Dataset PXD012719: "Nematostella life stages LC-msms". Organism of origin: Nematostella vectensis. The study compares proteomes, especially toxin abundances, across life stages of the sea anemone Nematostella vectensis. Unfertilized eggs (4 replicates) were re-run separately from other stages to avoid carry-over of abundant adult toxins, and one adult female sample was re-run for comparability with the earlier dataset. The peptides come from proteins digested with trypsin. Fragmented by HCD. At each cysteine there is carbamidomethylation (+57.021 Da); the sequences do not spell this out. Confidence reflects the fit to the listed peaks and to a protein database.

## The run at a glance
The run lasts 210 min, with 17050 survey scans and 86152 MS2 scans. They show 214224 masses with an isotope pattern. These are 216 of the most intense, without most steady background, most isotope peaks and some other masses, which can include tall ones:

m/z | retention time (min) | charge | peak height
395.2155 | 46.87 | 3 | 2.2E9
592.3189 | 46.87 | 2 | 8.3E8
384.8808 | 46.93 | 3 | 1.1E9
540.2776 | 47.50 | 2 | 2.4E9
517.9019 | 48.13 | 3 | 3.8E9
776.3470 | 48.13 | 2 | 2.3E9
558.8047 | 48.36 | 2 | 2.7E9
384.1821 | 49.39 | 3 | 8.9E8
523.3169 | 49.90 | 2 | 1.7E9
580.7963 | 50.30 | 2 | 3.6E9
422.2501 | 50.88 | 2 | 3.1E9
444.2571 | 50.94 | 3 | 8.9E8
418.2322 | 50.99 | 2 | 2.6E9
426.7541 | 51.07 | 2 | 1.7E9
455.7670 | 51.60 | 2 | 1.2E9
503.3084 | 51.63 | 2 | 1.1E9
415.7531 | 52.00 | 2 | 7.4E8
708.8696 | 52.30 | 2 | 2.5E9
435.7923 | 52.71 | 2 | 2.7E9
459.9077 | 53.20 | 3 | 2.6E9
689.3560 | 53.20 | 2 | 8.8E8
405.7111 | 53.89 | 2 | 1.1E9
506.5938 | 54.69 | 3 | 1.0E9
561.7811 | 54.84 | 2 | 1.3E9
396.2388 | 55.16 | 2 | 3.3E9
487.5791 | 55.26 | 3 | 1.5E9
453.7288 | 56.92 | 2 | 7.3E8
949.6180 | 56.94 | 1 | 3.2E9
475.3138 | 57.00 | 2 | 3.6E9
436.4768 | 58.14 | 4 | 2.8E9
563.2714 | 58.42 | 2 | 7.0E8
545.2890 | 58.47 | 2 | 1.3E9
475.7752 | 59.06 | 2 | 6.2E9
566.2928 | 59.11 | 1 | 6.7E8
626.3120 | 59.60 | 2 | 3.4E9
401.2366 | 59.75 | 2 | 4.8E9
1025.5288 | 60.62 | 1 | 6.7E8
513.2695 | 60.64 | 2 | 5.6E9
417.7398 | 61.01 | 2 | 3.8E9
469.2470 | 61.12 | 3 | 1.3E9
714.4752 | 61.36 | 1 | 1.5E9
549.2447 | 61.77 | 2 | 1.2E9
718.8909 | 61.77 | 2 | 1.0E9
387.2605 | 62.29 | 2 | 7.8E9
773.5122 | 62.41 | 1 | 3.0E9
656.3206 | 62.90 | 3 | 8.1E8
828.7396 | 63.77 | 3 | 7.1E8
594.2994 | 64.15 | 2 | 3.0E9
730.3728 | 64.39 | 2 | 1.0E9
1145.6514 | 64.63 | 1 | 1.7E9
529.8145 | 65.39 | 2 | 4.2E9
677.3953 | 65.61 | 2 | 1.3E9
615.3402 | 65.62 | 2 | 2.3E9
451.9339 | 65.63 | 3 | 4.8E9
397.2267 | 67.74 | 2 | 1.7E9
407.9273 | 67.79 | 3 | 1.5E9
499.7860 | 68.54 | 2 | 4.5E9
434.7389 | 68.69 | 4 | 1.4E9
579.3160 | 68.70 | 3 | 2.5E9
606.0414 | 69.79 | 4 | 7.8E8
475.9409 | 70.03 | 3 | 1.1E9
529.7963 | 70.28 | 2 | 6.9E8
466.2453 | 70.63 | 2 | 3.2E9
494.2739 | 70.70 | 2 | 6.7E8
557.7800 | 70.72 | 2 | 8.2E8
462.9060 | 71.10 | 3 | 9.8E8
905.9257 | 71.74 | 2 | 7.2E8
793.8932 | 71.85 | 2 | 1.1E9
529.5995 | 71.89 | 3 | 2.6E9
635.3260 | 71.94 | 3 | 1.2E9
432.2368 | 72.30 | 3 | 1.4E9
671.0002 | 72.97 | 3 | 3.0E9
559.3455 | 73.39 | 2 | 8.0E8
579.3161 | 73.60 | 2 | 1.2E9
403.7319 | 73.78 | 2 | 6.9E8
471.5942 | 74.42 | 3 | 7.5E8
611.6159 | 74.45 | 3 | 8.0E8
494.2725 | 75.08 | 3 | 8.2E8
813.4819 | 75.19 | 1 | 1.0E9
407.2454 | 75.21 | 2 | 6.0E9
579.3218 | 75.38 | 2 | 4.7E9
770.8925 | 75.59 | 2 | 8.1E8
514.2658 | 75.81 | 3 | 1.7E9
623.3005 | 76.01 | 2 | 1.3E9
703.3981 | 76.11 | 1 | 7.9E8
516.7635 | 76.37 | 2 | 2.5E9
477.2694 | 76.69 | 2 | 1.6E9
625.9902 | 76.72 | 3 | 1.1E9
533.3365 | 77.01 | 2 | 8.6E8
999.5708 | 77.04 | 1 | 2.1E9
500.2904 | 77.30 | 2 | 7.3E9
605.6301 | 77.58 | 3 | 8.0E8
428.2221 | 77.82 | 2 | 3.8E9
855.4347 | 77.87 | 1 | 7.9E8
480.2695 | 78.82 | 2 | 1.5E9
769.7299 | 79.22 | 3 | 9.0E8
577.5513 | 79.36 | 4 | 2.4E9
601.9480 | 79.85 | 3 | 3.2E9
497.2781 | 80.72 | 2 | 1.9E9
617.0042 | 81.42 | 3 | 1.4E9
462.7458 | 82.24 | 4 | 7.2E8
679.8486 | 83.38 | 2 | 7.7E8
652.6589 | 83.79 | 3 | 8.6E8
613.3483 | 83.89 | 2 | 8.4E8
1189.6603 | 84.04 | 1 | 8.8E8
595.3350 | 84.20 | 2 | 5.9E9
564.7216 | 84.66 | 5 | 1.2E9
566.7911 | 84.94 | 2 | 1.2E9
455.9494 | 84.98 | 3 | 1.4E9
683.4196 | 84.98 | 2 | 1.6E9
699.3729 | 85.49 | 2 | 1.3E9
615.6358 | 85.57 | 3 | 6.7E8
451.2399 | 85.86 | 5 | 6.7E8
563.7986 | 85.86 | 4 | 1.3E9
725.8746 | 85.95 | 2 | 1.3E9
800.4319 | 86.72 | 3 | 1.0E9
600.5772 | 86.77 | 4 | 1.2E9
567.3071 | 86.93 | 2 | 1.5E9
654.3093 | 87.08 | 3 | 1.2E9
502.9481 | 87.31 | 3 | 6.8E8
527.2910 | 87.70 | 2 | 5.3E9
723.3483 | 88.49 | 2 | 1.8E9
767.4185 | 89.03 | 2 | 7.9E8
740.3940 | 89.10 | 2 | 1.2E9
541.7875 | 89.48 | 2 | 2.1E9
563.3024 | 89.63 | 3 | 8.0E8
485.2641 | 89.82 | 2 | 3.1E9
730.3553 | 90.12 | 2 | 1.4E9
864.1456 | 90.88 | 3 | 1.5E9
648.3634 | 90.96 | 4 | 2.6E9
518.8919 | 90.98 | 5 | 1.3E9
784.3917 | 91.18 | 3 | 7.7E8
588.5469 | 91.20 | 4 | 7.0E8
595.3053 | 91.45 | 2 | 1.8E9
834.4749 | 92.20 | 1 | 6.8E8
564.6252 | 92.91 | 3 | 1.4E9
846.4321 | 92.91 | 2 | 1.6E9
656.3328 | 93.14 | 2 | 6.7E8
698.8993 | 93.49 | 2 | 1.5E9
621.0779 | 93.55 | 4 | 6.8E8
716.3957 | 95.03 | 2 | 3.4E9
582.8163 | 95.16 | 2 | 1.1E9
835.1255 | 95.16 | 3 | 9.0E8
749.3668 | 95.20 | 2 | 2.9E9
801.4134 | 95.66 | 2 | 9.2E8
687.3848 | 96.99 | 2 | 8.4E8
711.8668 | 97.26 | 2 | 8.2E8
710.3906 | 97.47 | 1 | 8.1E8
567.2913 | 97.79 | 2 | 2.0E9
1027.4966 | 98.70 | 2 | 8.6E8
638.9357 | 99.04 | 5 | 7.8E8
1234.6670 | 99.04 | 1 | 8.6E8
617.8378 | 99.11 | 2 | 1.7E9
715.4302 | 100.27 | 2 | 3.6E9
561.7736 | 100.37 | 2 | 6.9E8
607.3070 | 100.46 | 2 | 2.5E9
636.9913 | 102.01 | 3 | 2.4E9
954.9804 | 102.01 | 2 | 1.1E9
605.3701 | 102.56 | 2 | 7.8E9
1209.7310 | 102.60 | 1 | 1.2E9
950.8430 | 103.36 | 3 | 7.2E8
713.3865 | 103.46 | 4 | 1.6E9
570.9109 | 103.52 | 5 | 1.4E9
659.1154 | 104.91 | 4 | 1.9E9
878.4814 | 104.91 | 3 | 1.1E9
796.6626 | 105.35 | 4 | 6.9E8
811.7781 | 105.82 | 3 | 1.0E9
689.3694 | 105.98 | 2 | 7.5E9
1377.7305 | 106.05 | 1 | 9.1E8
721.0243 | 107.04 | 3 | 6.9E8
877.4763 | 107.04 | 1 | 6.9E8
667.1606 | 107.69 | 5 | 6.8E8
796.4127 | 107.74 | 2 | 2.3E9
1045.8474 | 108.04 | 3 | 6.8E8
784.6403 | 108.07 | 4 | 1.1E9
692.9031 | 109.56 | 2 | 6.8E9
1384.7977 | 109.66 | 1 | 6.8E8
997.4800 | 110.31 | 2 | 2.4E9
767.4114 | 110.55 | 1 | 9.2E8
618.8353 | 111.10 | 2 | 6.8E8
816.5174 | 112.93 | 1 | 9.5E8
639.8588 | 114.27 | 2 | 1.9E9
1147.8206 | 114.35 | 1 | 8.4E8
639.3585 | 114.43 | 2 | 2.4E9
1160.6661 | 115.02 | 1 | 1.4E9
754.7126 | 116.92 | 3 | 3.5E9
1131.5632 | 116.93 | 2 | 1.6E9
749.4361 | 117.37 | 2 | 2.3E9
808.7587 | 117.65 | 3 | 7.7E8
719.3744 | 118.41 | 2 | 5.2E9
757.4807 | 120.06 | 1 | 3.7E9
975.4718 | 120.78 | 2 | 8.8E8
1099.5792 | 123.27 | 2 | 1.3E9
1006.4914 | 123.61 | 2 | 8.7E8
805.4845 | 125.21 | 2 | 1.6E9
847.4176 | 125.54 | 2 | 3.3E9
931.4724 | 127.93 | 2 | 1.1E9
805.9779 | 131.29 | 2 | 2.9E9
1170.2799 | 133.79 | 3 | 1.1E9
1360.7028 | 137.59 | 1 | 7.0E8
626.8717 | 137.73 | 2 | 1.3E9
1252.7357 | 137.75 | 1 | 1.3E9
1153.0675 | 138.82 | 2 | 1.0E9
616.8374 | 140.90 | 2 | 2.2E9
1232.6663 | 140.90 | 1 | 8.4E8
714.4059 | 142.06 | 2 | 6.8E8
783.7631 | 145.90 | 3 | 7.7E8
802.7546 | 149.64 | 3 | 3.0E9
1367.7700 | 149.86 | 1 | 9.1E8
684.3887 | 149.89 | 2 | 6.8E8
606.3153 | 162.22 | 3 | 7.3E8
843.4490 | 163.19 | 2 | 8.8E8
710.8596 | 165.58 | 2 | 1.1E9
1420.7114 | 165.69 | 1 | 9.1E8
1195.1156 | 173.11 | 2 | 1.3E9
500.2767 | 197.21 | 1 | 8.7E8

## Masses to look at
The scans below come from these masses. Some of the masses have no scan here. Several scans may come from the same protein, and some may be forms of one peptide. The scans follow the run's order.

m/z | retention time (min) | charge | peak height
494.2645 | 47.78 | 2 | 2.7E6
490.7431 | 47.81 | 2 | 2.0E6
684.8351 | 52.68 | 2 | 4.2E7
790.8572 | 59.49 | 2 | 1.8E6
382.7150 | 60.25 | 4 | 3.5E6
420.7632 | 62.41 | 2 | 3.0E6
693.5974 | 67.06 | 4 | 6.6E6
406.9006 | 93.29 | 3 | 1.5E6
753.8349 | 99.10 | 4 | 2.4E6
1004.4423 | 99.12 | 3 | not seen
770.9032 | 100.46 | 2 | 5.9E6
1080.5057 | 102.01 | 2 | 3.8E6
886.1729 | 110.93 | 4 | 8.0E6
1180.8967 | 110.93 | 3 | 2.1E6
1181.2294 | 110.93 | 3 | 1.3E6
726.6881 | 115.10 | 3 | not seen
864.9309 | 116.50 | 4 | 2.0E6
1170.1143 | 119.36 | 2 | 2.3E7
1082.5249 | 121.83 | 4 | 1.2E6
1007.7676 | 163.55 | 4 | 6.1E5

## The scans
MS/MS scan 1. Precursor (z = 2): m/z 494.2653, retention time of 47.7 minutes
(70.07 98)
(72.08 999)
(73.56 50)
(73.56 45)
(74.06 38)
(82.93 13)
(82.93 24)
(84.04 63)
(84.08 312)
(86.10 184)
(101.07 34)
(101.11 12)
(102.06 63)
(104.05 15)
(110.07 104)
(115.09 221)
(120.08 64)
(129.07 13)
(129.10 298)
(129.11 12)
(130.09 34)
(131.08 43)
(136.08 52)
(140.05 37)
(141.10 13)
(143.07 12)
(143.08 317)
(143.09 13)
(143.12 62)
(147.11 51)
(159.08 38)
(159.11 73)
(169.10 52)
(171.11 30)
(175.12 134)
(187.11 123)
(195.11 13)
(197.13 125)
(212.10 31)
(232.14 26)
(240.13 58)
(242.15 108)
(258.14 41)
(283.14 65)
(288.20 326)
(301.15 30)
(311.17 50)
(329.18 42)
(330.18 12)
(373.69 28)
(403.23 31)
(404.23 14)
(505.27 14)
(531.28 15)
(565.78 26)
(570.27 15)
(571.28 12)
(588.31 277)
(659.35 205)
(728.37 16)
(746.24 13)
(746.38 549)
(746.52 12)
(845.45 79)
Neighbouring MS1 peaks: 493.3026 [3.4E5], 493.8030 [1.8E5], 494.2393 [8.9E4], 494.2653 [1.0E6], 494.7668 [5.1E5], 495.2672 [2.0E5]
Interpreted peaks: 72.08 immonium V, 84.04 immonium Q-NH3, 86.10 immonium L/I, 101.07 immonium Q, 115.09 a2, 129.07 int(AG), 129.11 immonium R, 131.08 int(SA-CO), 143.08 b2, 143.12 int(AV-CO), 159.08 int(SA), 159.11 int(VS-CO), 169.10 int(VS-H2O), 171.11 int(AV), 175.12 y1, 187.11 int(VS), 240.13 int(AVS-H2O), 242.15 b3, 258.14 int(AVS), 288.20 y2, 311.17 b4-H2O, 329.18 b4, 330.18 y6²⁺, 373.69 y7²⁺, 403.23 y3, 531.28 y4, 571.28 y5-NH3, 588.31 y5, 659.35 y6, 728.37 y7-H2O, 746.38 y7, 845.45 y8
Peptide matches:
  AAVSAGQDIR: very strong

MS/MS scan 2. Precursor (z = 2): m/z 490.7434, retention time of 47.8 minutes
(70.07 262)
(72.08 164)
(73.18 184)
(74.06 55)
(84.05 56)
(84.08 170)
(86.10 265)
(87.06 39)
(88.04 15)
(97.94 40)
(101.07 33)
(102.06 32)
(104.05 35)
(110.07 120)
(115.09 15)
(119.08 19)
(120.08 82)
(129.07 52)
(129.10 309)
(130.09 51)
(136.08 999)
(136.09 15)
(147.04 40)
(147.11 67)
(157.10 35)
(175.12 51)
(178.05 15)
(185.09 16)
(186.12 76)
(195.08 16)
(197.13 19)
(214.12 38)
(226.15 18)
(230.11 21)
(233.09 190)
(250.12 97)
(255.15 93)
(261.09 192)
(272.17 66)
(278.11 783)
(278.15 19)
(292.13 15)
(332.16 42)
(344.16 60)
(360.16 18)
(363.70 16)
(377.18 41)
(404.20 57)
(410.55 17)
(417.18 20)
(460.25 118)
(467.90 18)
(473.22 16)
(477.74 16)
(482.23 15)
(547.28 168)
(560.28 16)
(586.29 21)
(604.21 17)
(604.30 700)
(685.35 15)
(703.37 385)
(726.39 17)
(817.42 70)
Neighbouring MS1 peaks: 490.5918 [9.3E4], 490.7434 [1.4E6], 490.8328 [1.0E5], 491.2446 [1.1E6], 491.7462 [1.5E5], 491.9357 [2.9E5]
Interpreted peaks: 70.07 immonium P, 72.08 immonium V, 74.06 immonium T, 87.06 immonium N, 129.10 int(VG-CO), 136.08 immonium Y, 157.10 int(VG), 175.12 y1, 186.12 int(NV-CO), 214.12 int(NV), 250.12 a2, 255.15 y2-NH3, 261.09 b2-NH3, 272.17 y2, 278.11 b2, 360.16 b3-NH3, 377.18 b3, 417.18 b4-NH3, 460.25 y4, 482.23 precursor-NH3²⁺, 547.28 y5, 586.29 y6-H2O, 604.30 y6, 703.37 y7, 817.42 y8
Peptide matches:
  YNVGSSTPR: very strong

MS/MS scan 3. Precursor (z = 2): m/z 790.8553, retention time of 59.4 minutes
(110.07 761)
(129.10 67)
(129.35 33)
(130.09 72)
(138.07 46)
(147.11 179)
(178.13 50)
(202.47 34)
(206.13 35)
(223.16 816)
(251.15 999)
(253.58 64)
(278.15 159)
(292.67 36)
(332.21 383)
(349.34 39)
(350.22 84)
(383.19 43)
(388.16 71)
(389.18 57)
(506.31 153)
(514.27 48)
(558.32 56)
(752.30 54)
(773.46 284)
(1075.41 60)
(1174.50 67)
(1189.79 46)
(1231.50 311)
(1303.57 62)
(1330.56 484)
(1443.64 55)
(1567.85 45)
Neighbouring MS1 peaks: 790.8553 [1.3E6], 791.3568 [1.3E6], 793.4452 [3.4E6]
Interpreted peaks: 110.07 immonium H, 129.10 y1-H2O, 130.09 y1-NH3, 147.11 y1, 223.16 a2, 251.15 b2, 278.15 y2, 332.21 b3-H2O, 350.22 b3, 389.18 y3-H2O, 506.31 b5, 752.30 y6, 1075.41 y8, 1231.50 y10, 1303.57 b11, 1330.56 y11, 1443.64 y12
Peptide matches:
  HLVGVCYTEDEMK: very strong

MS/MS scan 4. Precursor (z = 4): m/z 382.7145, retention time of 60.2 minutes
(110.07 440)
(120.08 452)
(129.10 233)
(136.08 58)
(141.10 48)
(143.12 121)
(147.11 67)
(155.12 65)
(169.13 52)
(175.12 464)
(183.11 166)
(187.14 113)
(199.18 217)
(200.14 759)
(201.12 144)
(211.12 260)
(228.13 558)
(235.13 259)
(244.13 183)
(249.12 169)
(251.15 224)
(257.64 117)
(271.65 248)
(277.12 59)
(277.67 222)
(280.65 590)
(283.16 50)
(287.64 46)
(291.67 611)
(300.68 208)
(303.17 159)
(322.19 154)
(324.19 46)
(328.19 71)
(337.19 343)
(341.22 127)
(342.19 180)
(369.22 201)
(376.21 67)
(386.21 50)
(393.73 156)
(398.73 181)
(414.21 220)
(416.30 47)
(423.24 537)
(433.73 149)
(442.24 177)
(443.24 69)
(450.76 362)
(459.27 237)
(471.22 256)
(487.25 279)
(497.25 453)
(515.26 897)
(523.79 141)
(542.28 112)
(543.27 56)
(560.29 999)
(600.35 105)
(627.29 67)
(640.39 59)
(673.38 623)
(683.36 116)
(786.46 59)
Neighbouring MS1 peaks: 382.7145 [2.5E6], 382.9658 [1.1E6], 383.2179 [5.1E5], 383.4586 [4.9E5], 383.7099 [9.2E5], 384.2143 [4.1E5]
Interpreted peaks: 110.07 immonium H, 120.08 immonium F, 175.12 y1, 200.14 int(IN-CO), 211.12 b2-NH3, 228.13 int(IN), 249.12 int(TF), 251.15 int(IH), 271.65 y4-H2O²⁺, 280.65 y4²⁺, 322.19 y2, 328.19 y5-H2O²⁺, 337.19 y5²⁺, 341.22 int(INL), 386.21 a4, 393.73 y6²⁺, 414.21 b4, 423.24 y3, 442.24 y7-NH3²⁺, 450.76 y7²⁺, 497.25 b5-H2O, 515.26 b5, 542.28 y4-H2O, 543.27 y4-NH3, 560.29 y4, 673.38 y5, 786.46 y6
Peptide matches:
  AREGTINLIHTFR: very strong

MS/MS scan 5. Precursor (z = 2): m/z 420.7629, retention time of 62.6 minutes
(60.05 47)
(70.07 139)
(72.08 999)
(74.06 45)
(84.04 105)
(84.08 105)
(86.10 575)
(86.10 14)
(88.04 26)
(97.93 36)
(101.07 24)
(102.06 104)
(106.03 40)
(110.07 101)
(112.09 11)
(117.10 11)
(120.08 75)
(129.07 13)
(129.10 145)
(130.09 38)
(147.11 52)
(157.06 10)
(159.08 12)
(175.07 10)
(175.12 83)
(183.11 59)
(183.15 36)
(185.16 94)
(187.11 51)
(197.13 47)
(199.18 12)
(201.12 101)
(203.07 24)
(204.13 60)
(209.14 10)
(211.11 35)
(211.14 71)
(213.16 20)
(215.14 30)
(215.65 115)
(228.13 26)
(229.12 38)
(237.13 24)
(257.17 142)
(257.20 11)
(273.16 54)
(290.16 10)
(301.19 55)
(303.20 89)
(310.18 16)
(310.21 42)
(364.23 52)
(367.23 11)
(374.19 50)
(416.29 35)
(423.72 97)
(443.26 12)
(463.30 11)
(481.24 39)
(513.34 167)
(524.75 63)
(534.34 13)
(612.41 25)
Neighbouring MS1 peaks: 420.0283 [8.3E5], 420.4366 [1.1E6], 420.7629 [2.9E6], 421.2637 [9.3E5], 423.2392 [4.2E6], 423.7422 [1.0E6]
Interpreted peaks: 70.07 immonium P, 72.08 immonium V, 84.04 immonium E-H2O, 84.08 immonium K-NH3, 86.10 immonium L/I, 102.06 a1, 129.10 y1-H2O, 130.09 y1-NH3, 147.11 y1, 183.15 int(PL-CO), 185.16 int(LV-CO), 187.11 y2-NH3, 197.13 int(VP), 201.12 a2, 204.13 y2, 211.11 b2-H2O, 211.14 int(PL), 213.16 int(LV), 229.12 b2, 257.17 y5²⁺, 303.20 y3, 310.18 b3-H2O, 310.21 int(VPL), 367.23 int(PLVG), 416.29 y4, 513.34 y5, 612.41 y6
Peptide matches:
  EVVPLVGK: very strong

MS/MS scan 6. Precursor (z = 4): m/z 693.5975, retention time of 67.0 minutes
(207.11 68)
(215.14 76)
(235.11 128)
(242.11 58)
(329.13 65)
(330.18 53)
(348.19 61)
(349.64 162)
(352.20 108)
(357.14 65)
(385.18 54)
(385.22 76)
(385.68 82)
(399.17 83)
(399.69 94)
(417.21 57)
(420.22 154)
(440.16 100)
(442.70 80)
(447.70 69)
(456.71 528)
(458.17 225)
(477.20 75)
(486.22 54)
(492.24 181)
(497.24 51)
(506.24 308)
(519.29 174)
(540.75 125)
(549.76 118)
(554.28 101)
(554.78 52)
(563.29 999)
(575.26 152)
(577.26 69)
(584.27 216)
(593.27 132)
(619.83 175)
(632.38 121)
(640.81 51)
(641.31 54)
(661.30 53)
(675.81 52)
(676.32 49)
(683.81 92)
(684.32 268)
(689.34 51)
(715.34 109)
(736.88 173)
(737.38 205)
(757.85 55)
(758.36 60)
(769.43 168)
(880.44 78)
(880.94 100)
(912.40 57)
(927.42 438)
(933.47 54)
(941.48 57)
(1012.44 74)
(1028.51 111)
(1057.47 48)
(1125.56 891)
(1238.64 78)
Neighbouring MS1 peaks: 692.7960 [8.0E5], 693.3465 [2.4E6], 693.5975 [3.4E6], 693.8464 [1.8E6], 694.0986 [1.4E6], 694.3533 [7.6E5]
Interpreted peaks: 207.11 int(SF-CO), 215.14 b2, 235.11 int(SF), 242.11 int(PSG), 330.18 int(ISF-H2O), 348.19 int(ISF), 352.20 b3, 357.14 int(PSGD), 385.22 y7²⁺, 399.69 b7²⁺, 420.22 y4, 447.70 b8-H2O²⁺, 456.71 b8²⁺, 497.24 b9-H2O²⁺, 506.24 b9²⁺, 519.29 y5, 540.75 b10-H2O²⁺, 549.76 b10²⁺, 554.28 y11-H2O²⁺, 554.78 y11-NH3²⁺, 563.29 y11²⁺, 584.27 b11-H2O²⁺, 593.27 b11²⁺, 619.83 y12²⁺, 632.38 y6, 640.81 b12-H2O²⁺, 641.31 b12-H2O²⁺ M+1, 661.30 b6, 684.32 b13-H2O²⁺, 736.88 y14²⁺, 737.38 y14²⁺ M+1, 757.85 b14-H2O²⁺, 758.36 b14-H2O²⁺ M+1, 769.43 y7, 912.40 b8, 941.48 y9, 1028.51 y10, 1125.56 y11, 1238.64 y12
Peptide matches:
  TLHGHDHNVSSISFLPSGDHLVSASR with an M+1 precursor: very strong

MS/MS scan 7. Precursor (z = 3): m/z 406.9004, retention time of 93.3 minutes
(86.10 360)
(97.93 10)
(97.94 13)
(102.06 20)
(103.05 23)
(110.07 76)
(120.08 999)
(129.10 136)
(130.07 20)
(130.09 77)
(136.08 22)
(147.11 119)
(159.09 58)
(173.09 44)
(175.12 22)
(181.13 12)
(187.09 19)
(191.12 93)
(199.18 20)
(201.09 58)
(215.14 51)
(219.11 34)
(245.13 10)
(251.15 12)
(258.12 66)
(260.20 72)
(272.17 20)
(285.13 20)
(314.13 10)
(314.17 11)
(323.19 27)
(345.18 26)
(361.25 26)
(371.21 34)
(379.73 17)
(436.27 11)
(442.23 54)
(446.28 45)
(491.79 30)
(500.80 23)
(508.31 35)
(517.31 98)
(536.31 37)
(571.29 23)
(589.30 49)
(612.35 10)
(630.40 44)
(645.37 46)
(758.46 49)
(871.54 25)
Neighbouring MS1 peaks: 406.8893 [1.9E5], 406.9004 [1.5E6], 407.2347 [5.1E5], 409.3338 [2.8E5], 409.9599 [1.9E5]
Interpreted peaks: 86.10 immonium L/I, 102.06 immonium E, 110.07 immonium H, 120.08 immonium F, 129.10 y1-H2O, 130.09 y1-NH3, 147.11 y1, 173.09 int(AE-CO), 191.12 a2, 201.09 int(AE), 215.14 int(TL), 219.11 b2, 251.15 int(LH), 260.20 y2, 285.13 int(HF), 314.17 int(AEI), 323.19 y5²⁺, 361.25 y3, 379.73 y6²⁺, 436.27 y7²⁺, 491.79 y8-H2O²⁺, 500.80 y8²⁺, 508.31 y4, 536.31 y9²⁺, 645.37 y5, 758.46 y6, 871.54 y7
Peptide matches:
  FAEILHFTLK: very strong

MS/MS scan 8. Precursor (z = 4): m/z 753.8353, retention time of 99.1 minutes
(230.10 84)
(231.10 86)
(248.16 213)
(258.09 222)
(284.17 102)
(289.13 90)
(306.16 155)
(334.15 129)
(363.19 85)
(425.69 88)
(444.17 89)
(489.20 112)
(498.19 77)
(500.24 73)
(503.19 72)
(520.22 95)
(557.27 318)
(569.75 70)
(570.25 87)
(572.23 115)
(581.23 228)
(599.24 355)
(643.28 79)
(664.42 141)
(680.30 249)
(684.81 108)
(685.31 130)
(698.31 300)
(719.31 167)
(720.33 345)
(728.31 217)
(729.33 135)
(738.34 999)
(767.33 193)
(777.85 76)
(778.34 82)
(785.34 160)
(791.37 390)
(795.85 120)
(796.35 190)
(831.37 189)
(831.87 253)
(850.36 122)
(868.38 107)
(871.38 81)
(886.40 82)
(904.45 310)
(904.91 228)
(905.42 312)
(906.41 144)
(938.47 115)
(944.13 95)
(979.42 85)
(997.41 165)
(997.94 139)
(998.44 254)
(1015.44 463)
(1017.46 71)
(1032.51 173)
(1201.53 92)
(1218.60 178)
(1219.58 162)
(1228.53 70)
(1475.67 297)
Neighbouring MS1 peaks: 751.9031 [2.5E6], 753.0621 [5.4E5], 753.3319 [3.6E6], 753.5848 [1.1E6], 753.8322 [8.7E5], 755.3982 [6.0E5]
Interpreted peaks: 230.10 int(PC-CO), 231.10 int(TE), 248.16 y2, 258.09 int(PC), 363.19 y3, 444.17 int(PCW), 498.19 b5, 500.24 y4, 520.22 int(WFAD), 557.27 y5, 572.23 int(PCWQ), 581.23 b6-H2O, 599.24 b6, 680.30 b7-H2O, 698.31 b7, 720.33 y6, 729.33 y12-H2O²⁺, 738.34 y12²⁺, 767.33 b8-H2O, 785.34 b8, 791.37 y7, 795.85 y13²⁺, 796.35 y13²⁺ M+1, 831.37 y14²⁺, 831.87 y14²⁺ M+1, 868.38 b9-H2O, 886.40 b9, 904.45 y8, 904.91 y15²⁺, 997.41 b10-H2O, 997.94 y16²⁺, 998.44 y16²⁺ M+1, 1015.44 b10, 1032.51 y9, 1218.60 y10, 1475.67 y12
Peptide matches:
  GHTSDTVSTEWFADPCWQLAYGHDTK with an M+3 precursor: very strong

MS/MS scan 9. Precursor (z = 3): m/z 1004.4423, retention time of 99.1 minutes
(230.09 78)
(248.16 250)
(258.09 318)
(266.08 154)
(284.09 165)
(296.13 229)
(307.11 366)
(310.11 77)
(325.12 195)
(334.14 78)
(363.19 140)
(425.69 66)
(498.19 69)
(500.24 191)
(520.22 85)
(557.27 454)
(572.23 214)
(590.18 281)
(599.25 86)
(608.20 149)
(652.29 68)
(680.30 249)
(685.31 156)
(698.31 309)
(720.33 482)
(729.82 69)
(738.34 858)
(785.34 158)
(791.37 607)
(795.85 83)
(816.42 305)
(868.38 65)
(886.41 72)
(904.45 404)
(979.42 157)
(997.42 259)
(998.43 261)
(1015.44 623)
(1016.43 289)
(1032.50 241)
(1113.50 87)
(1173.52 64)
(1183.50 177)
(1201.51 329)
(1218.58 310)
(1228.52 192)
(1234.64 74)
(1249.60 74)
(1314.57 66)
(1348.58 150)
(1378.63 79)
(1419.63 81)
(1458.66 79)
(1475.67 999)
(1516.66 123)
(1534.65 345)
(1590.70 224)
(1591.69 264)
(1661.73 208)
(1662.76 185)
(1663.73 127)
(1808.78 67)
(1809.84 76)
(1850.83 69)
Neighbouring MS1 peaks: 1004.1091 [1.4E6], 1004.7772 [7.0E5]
Interpreted peaks: 230.09 int(PC-CO), 248.16 y2, 258.09 int(PC), 296.13 b3, 310.11 int(GHD), 334.14 int(FAD), 363.19 y3, 498.19 b5, 500.24 y4, 520.22 int(WFAD), 557.27 y5, 572.23 int(PCWQ), 599.25 b6, 680.30 b7-H2O, 685.31 int(PCWQL), 698.31 b7, 720.33 y6, 729.82 y12-NH3²⁺, 738.34 y12²⁺, 785.34 b8, 791.37 y7, 795.85 y13²⁺, 868.38 b9-H2O, 904.45 y8, 997.42 b10-H2O, 1015.44 b10, 1032.50 y9, 1173.52 a11, 1183.50 b11-H2O, 1201.51 b11, 1218.58 y10, 1348.58 b12, 1378.63 y11, 1419.63 b13, 1458.66 y12-NH3, 1475.67 y12, 1534.65 b14, 1590.70 y13, 1661.73 y14, 1808.78 y15
Peptide matches:
  GHTSDTVSTEWFADPCWQLAYGHDTK with an M+2 precursor: very strong

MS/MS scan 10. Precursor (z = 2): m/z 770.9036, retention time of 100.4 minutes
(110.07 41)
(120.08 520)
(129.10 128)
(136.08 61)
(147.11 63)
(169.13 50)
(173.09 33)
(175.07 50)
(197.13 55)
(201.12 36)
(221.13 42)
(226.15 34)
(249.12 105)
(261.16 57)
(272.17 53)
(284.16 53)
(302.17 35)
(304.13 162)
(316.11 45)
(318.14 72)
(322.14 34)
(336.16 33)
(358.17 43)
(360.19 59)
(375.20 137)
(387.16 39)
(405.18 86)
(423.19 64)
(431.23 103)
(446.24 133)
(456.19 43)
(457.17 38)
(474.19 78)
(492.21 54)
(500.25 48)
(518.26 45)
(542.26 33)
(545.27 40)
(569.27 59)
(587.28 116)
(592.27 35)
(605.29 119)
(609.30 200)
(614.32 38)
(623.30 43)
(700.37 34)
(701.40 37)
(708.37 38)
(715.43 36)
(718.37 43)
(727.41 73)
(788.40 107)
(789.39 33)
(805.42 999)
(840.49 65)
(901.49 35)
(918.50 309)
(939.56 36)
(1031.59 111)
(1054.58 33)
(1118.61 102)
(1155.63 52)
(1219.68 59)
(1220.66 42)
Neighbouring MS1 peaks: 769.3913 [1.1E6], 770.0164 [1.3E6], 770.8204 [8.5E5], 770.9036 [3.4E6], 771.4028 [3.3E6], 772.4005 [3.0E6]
Interpreted peaks: 120.08 immonium F, 129.10 y1-H2O, 136.08 immonium Y, 147.11 y1, 169.13 int(PV-CO), 175.07 b2, 197.13 int(PV), 201.12 int(SL), 221.13 int(FT-CO), 249.12 int(FT), 261.16 y2, 284.16 int(TSL-H2O), 302.17 int(TSL), 304.13 b3-H2O, 318.14 int(SFT-H2O), 322.14 b3, 336.16 int(SFT), 358.17 y3-NH3, 360.19 int(PVY), 375.20 y3, 405.18 b4-H2O, 423.19 b4, 431.23 int(PVYA), 446.24 y4, 492.21 b5-H2O, 545.27 int(PVYAN), 592.27 y5-NH3, 605.29 b6-H2O, 609.30 y5, 623.30 b6, 708.37 y6, 718.37 b7-H2O, 788.40 y7-NH3, 805.42 y7, 901.49 y8-NH3, 918.50 y8, 1031.59 y9, 1118.61 y10, 1219.68 y11
Peptide matches:
  SSFTSLLPVYANNK: very strong

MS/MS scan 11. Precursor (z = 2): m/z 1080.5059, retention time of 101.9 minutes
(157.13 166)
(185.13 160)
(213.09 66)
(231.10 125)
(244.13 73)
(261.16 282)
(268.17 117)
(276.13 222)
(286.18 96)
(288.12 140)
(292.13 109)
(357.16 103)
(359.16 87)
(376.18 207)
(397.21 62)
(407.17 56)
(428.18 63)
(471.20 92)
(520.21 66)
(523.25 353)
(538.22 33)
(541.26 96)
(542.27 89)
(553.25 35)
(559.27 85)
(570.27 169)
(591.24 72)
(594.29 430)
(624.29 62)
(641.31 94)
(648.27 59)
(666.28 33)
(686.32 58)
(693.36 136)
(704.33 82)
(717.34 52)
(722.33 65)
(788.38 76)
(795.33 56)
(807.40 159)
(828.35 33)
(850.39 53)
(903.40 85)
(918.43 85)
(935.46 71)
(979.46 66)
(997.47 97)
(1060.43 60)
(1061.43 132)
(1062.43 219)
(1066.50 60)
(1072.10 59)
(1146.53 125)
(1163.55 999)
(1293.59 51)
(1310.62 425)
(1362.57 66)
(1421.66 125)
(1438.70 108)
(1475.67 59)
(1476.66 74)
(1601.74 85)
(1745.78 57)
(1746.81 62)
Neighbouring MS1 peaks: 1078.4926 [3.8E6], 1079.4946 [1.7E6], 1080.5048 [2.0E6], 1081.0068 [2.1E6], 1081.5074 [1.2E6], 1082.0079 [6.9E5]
Interpreted peaks: 157.13 a2, 185.13 b2, 213.09 int(TE-H2O), 231.10 int(TE), 244.13 y2-NH3, 261.16 y2, 268.17 b3-H2O, 276.13 int(QF), 286.18 b3, 288.12 int(TEG), 292.13 int(YQ), 357.16 int(PMQ), 359.16 y3-NH3, 376.18 y3, 397.21 b4-H2O, 471.20 int(PMQN), 523.25 y4, 541.26 b6-H2O, 559.27 b6, 570.27 int(PMQNV), 594.29 y5, 641.31 int(PMQNVA), 693.36 y6, 704.33 b7-H2O, 722.33 b7, 807.40 y7, 850.39 b8, 918.43 y8-NH3, 935.46 y8, 979.46 b9-H2O, 997.47 b9, 1066.50 y9, 1146.53 y10-NH3, 1163.55 y10, 1293.59 y11-NH3, 1310.62 y11, 1421.66 y12-NH3, 1601.74 y13, 1745.78 y15
Peptide matches:
  AITEGSYQFPMQNVAFDNK: very strong

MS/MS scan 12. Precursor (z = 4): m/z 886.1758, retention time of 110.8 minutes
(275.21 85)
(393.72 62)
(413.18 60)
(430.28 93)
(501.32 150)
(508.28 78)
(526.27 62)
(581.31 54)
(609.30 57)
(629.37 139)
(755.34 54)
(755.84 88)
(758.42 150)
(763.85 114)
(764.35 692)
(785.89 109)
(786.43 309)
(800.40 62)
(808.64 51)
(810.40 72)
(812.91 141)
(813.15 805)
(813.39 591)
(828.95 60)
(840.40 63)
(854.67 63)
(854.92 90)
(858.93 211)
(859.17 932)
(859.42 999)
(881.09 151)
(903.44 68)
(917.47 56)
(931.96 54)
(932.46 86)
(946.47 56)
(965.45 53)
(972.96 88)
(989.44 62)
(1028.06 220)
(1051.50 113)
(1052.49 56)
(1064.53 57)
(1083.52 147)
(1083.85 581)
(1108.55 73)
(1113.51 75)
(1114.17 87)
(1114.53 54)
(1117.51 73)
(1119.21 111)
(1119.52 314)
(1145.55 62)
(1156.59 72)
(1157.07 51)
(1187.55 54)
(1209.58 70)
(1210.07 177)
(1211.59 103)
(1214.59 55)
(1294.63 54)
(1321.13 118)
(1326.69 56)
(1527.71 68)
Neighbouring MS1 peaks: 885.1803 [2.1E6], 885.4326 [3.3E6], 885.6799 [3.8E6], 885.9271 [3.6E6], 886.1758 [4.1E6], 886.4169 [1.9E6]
Interpreted peaks: 275.21 y2, 393.72 y7²⁺, 786.43 y7, 903.44 y16²⁺, 917.47 y8
Peptide matches:
  AIADYLHQCGFEDTLNAFKQDANMPGELDKK with an M+2 precursor: weak

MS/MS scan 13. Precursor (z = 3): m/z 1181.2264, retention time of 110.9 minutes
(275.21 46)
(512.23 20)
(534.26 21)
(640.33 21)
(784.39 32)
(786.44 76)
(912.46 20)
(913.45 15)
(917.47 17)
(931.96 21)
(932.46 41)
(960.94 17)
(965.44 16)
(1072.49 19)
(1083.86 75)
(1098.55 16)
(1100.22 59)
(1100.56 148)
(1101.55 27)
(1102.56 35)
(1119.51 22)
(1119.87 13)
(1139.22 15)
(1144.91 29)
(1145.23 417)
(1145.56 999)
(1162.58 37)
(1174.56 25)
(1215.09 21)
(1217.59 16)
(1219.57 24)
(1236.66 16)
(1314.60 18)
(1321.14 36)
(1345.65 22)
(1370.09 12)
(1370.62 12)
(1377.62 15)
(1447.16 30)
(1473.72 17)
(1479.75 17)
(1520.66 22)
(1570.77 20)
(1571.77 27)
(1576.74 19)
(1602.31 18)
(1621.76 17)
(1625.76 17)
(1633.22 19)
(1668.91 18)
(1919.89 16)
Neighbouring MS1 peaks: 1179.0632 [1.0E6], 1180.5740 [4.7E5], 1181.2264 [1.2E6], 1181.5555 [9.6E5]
Interpreted peaks: 275.21 y2, 534.26 b5, 784.39 b7, 786.44 y7, 912.46 b8, 917.47 y8, 1072.49 b9, 1102.56 y10, 1174.56 precursor-H2O³⁺, 1217.59 y11, 1219.57 b21²⁺, 1314.60 y23²⁺, 1345.65 y12, 1377.62 b24²⁺, 1447.16 y25²⁺, 1473.72 y13, 1520.66 b13, 1576.74 y27-NH3²⁺, 1633.22 b29²⁺, 1919.89 b17
Peptide matches:
  AIADYLHQCGFEDTLNAFKQDANMPGELDKK with an M+2 precursor: strong

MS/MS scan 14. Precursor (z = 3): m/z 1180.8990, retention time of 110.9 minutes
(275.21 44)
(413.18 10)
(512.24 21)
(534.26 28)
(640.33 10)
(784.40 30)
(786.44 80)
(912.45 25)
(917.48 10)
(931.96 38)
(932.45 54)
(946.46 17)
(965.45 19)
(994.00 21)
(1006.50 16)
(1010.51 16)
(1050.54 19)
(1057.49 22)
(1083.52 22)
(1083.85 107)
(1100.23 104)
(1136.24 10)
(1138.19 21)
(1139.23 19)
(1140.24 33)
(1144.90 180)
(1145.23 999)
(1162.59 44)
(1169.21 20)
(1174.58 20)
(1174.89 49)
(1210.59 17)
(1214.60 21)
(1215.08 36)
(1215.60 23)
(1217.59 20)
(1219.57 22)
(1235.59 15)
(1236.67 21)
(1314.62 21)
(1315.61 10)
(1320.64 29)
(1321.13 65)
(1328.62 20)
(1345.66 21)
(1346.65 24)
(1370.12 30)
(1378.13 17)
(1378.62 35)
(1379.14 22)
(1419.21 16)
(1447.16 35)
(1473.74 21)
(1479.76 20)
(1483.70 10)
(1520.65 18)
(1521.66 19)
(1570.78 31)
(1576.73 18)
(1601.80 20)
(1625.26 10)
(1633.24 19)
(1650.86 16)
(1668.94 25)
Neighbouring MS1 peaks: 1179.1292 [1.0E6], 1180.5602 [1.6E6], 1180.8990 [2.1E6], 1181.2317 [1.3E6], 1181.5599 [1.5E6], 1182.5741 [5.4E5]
Interpreted peaks: 275.21 y2, 512.24 int(PGELD), 534.26 b5, 640.33 int(PGELDK), 784.40 b7, 786.44 y7, 912.45 b8, 917.48 y8, 1010.51 y18²⁺, 1174.58 precursor-H2O³⁺, 1174.89 precursor-NH3³⁺, 1217.59 y11, 1219.57 b21²⁺, 1314.62 y23²⁺, 1328.62 y12-NH3, 1345.66 y12, 1346.65 y12 M+1, 1370.12 y24-NH3²⁺, 1378.62 y24²⁺, 1447.16 y25²⁺, 1473.74 y13, 1520.65 b13, 1521.66 b13 M+1, 1576.73 y27-NH3²⁺, 1633.24 b29²⁺
Peptide matches:
  AIADYLHQCGFEDTLNAFKQDANMPGELDKK with an M+1 precursor: strong

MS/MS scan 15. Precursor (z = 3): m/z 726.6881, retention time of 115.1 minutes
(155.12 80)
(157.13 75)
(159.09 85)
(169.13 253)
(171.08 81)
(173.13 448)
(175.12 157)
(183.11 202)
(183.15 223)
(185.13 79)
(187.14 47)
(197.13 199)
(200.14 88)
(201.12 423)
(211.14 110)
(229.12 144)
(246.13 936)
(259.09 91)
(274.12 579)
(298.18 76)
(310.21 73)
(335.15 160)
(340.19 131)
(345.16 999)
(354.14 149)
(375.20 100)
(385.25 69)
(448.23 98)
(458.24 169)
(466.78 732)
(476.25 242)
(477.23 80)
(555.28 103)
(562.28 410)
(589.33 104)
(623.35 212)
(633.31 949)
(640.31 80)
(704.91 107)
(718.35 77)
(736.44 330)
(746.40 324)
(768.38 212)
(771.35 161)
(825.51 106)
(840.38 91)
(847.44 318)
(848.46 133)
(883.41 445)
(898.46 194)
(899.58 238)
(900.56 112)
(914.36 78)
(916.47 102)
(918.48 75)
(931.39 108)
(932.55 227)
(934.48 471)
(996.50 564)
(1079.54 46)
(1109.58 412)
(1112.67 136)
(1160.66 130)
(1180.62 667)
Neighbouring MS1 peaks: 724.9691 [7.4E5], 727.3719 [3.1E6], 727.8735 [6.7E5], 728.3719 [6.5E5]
Interpreted peaks: 173.13 a2, 175.12 y1, 183.11 b2-H2O, 201.12 b2, 298.18 b3, 335.15 y2, 340.19 int(PIE), 448.23 y3, 555.28 int(PIENT), 562.28 y4, 633.31 y5, 746.40 y6, 847.44 y7, 916.47 y8-H2O, 934.48 y8
Peptide matches:
  SLPIENTTDCLSTLANLCR: very strong

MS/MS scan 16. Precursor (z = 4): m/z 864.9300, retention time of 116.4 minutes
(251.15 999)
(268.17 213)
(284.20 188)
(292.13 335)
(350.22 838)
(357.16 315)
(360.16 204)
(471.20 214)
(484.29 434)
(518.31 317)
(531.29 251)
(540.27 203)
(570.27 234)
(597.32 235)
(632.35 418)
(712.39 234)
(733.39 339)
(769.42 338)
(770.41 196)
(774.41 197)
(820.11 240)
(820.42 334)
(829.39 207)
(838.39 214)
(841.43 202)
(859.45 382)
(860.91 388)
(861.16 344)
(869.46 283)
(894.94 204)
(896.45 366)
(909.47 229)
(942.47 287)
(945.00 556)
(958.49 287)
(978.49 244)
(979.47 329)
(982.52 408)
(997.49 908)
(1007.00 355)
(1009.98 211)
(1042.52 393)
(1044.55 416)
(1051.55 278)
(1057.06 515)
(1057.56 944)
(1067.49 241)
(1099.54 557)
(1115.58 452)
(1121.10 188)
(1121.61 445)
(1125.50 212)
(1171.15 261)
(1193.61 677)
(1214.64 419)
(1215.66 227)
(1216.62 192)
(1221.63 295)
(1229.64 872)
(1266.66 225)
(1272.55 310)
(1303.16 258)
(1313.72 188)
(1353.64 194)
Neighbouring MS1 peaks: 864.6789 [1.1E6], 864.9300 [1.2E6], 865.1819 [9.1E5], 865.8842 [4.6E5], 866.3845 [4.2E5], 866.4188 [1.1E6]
Interpreted peaks: 268.17 b3-H2O, 357.16 int(PMQ), 471.20 int(PMQN), 484.29 y4, 570.27 int(PMQNV), 712.39 y6, 769.42 y14-H2O²⁺, 859.45 y7, 909.47 y16²⁺, 945.00 y17²⁺, 979.47 b9-H2O, 1044.55 y9, 1051.55 y19²⁺, 1115.58 y10, 1214.64 y11, 1229.64 y22²⁺, 1303.16 y23²⁺, 1313.72 y12, 1353.64 b12
Peptide matches:
  AITEGSYQFPMQNVAFDNKVVAGQFLDHISK with an M+2 precursor: weak
  AITEGSYQ(+0.98)FPMQNVAFDNKVVAGQFLDHISK with an M+1 precursor: very weak

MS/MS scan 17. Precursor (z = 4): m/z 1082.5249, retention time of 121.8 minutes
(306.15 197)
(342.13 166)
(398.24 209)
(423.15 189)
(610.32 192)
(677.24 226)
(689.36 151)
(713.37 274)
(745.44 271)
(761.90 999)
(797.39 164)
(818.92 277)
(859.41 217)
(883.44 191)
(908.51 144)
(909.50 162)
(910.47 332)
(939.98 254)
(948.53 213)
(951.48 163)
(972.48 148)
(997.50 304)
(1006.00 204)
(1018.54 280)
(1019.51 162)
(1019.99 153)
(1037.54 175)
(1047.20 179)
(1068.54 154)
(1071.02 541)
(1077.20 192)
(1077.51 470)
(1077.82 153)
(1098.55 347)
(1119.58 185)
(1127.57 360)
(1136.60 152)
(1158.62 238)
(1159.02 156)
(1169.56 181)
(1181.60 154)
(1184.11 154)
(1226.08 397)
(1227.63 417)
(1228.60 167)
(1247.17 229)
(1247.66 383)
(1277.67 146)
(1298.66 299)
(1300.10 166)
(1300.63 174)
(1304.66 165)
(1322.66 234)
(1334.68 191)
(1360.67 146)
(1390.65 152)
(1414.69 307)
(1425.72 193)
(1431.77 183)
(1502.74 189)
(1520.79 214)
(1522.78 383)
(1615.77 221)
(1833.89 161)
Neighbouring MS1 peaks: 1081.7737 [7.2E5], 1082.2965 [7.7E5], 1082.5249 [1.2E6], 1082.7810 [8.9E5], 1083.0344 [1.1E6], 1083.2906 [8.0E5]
Interpreted peaks: 342.13 int(PED), 677.24 int(PEDGYD), 713.37 y12²⁺, 761.90 y13²⁺, 797.39 b6, 818.92 y14²⁺, 883.44 y15²⁺, 910.47 b7, 939.98 y16²⁺, 997.50 y17²⁺, 1071.02 y18²⁺, 1077.20 y28³⁺, 1098.55 b9, 1127.57 y19²⁺, 1184.11 y20²⁺, 1227.63 y21²⁺, 1334.68 y23²⁺, 1425.72 y12, 1522.78 y13
Peptide matches:
  NIYKDYITSPEDGYDVSLLFDLENPPPESEREQVINK: strong

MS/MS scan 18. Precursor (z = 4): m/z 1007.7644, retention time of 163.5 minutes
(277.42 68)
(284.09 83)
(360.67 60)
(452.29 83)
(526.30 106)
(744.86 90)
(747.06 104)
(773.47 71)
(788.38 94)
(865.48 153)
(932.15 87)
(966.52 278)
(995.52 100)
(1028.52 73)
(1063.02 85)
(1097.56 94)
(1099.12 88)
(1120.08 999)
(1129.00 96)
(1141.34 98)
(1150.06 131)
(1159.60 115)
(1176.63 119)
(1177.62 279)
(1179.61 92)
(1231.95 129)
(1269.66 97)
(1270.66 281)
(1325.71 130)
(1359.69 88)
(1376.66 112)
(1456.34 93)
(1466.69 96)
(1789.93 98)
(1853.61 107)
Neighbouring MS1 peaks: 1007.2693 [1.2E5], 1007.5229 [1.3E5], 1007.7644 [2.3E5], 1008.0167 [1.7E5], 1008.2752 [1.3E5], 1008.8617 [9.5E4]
Interpreted peaks: 452.29 int(LPQL), 526.30 y4, 744.86 b12²⁺, 747.06 y20³⁺, 788.38 b13²⁺, 865.48 y7, 966.52 y8, 1063.02 y19-NH3²⁺, 1120.08 y20²⁺, 1176.63 y21²⁺, 1179.61 y31³⁺, 1269.66 y23²⁺, 1359.69 b11, 1466.69 y13
Peptide matches:
  LKTFYEYATELESVLPQLLHALCAGPDTPIEHLEK with an M+2 precursor: strong

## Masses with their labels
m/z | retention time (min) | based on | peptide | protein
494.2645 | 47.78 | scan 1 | AAVSAGQDIR | Uncharacterized protein (A7RQD5)
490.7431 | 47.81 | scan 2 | YNVGSSTPR | Uncharacterized protein (A7RQD5)
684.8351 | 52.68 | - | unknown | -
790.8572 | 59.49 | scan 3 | HLVGVCYTEDEMK | Cytochrome c domain-containing protein (A7T224)
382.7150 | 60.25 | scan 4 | AREGTINLIHTFR | Arp2/3 complex 34 kDa subunit (A7RY65)
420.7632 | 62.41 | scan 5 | EVVPLVGK | CYRIA/CYRIB Rac1 binding domain-containing protein (A7SA43)
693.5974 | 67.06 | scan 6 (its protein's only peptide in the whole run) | TLHGHDHNVSSISFLPSGDHLVSASR with an M+1 precursor | v1g242515 (rests on one peptide)
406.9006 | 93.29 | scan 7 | FAEILHFTLK | CYRIA/CYRIB Rac1 binding domain-containing protein (A7SA43)
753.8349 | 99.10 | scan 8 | GHTSDTVSTEWFADPCWQLAYGHDTK with an M+3 precursor | Uncharacterized protein (A7RQD5)
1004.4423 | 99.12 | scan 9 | GHTSDTVSTEWFADPCWQLAYGHDTK with an M+2 precursor | Uncharacterized protein (A7RQD5)
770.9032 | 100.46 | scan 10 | SSFTSLLPVYANNK | Uncharacterized protein (A7RQD5)
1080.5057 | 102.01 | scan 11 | AITEGSYQFPMQNVAFDNK | Uncharacterized protein (A7RQD5)
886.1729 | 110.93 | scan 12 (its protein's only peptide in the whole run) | AIADYLHQCGFEDTLNAFKQDANMPGELDKK with an M+2 precursor (uncertain) | v1g242515, if the peptide is right (rests on one peptide)
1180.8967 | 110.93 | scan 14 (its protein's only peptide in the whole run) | AIADYLHQCGFEDTLNAFKQDANMPGELDKK with an M+1 precursor | v1g242515 (rests on one peptide)
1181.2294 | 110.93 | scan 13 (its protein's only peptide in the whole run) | AIADYLHQCGFEDTLNAFKQDANMPGELDKK with an M+2 precursor | v1g242515 (rests on one peptide)
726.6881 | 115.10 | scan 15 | SLPIENTTDCLSTLANLCR | CYRIA/CYRIB Rac1 binding domain-containing protein (A7SA43)
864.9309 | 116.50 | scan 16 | AITEGSYQFPMQNVAFDNKVVAGQFLDHISK with an M+2 precursor (uncertain) | Uncharacterized protein (A7RQD5)
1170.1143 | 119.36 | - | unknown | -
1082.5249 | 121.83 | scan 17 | NIYKDYITSPEDGYDVSLLFDLENPPPESEREQVINK | Arp2/3 complex 34 kDa subunit (A7RY65)
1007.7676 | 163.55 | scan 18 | LKTFYEYATELESVLPQLLHALCAGPDTPIEHLEK with an M+2 precursor | CYRIA/CYRIB Rac1 binding domain-containing protein (A7SA43)

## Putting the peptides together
- Scans 1, 2, 8, 9, 10, 11 and 16: 6 peptides of Uncharacterized protein (NEMVEDRAFT_v1g239950, A7RQD5). These scans cover residues 128-136, 151-164, 178-218 and 258-283 of its 513 residues.
- Scans 4 and 17: 2 peptides of Arp2/3 complex 34 kDa subunit (NEMVEDRAFT_v1g241492, A7RY65). These scans cover residues 74-110 and 234-246 of its 298 residues.
- Scans 5, 7, 15 and 18: 4 peptides of CYRIA/CYRIB Rac1 binding domain-containing protein (NEMVEDRAFT_v1g237060, A7SA43). These scans cover residues 83-125, 133-142 and 214-232 of its 325 residues.
- Scans 6, 13 and 14: 2 peptides of Lissencephaly-1 homolog (v1g242515, A7S338). These scans cover residues 14-44 and 185-210 of its 409 residues. Scan 12 may belong here too.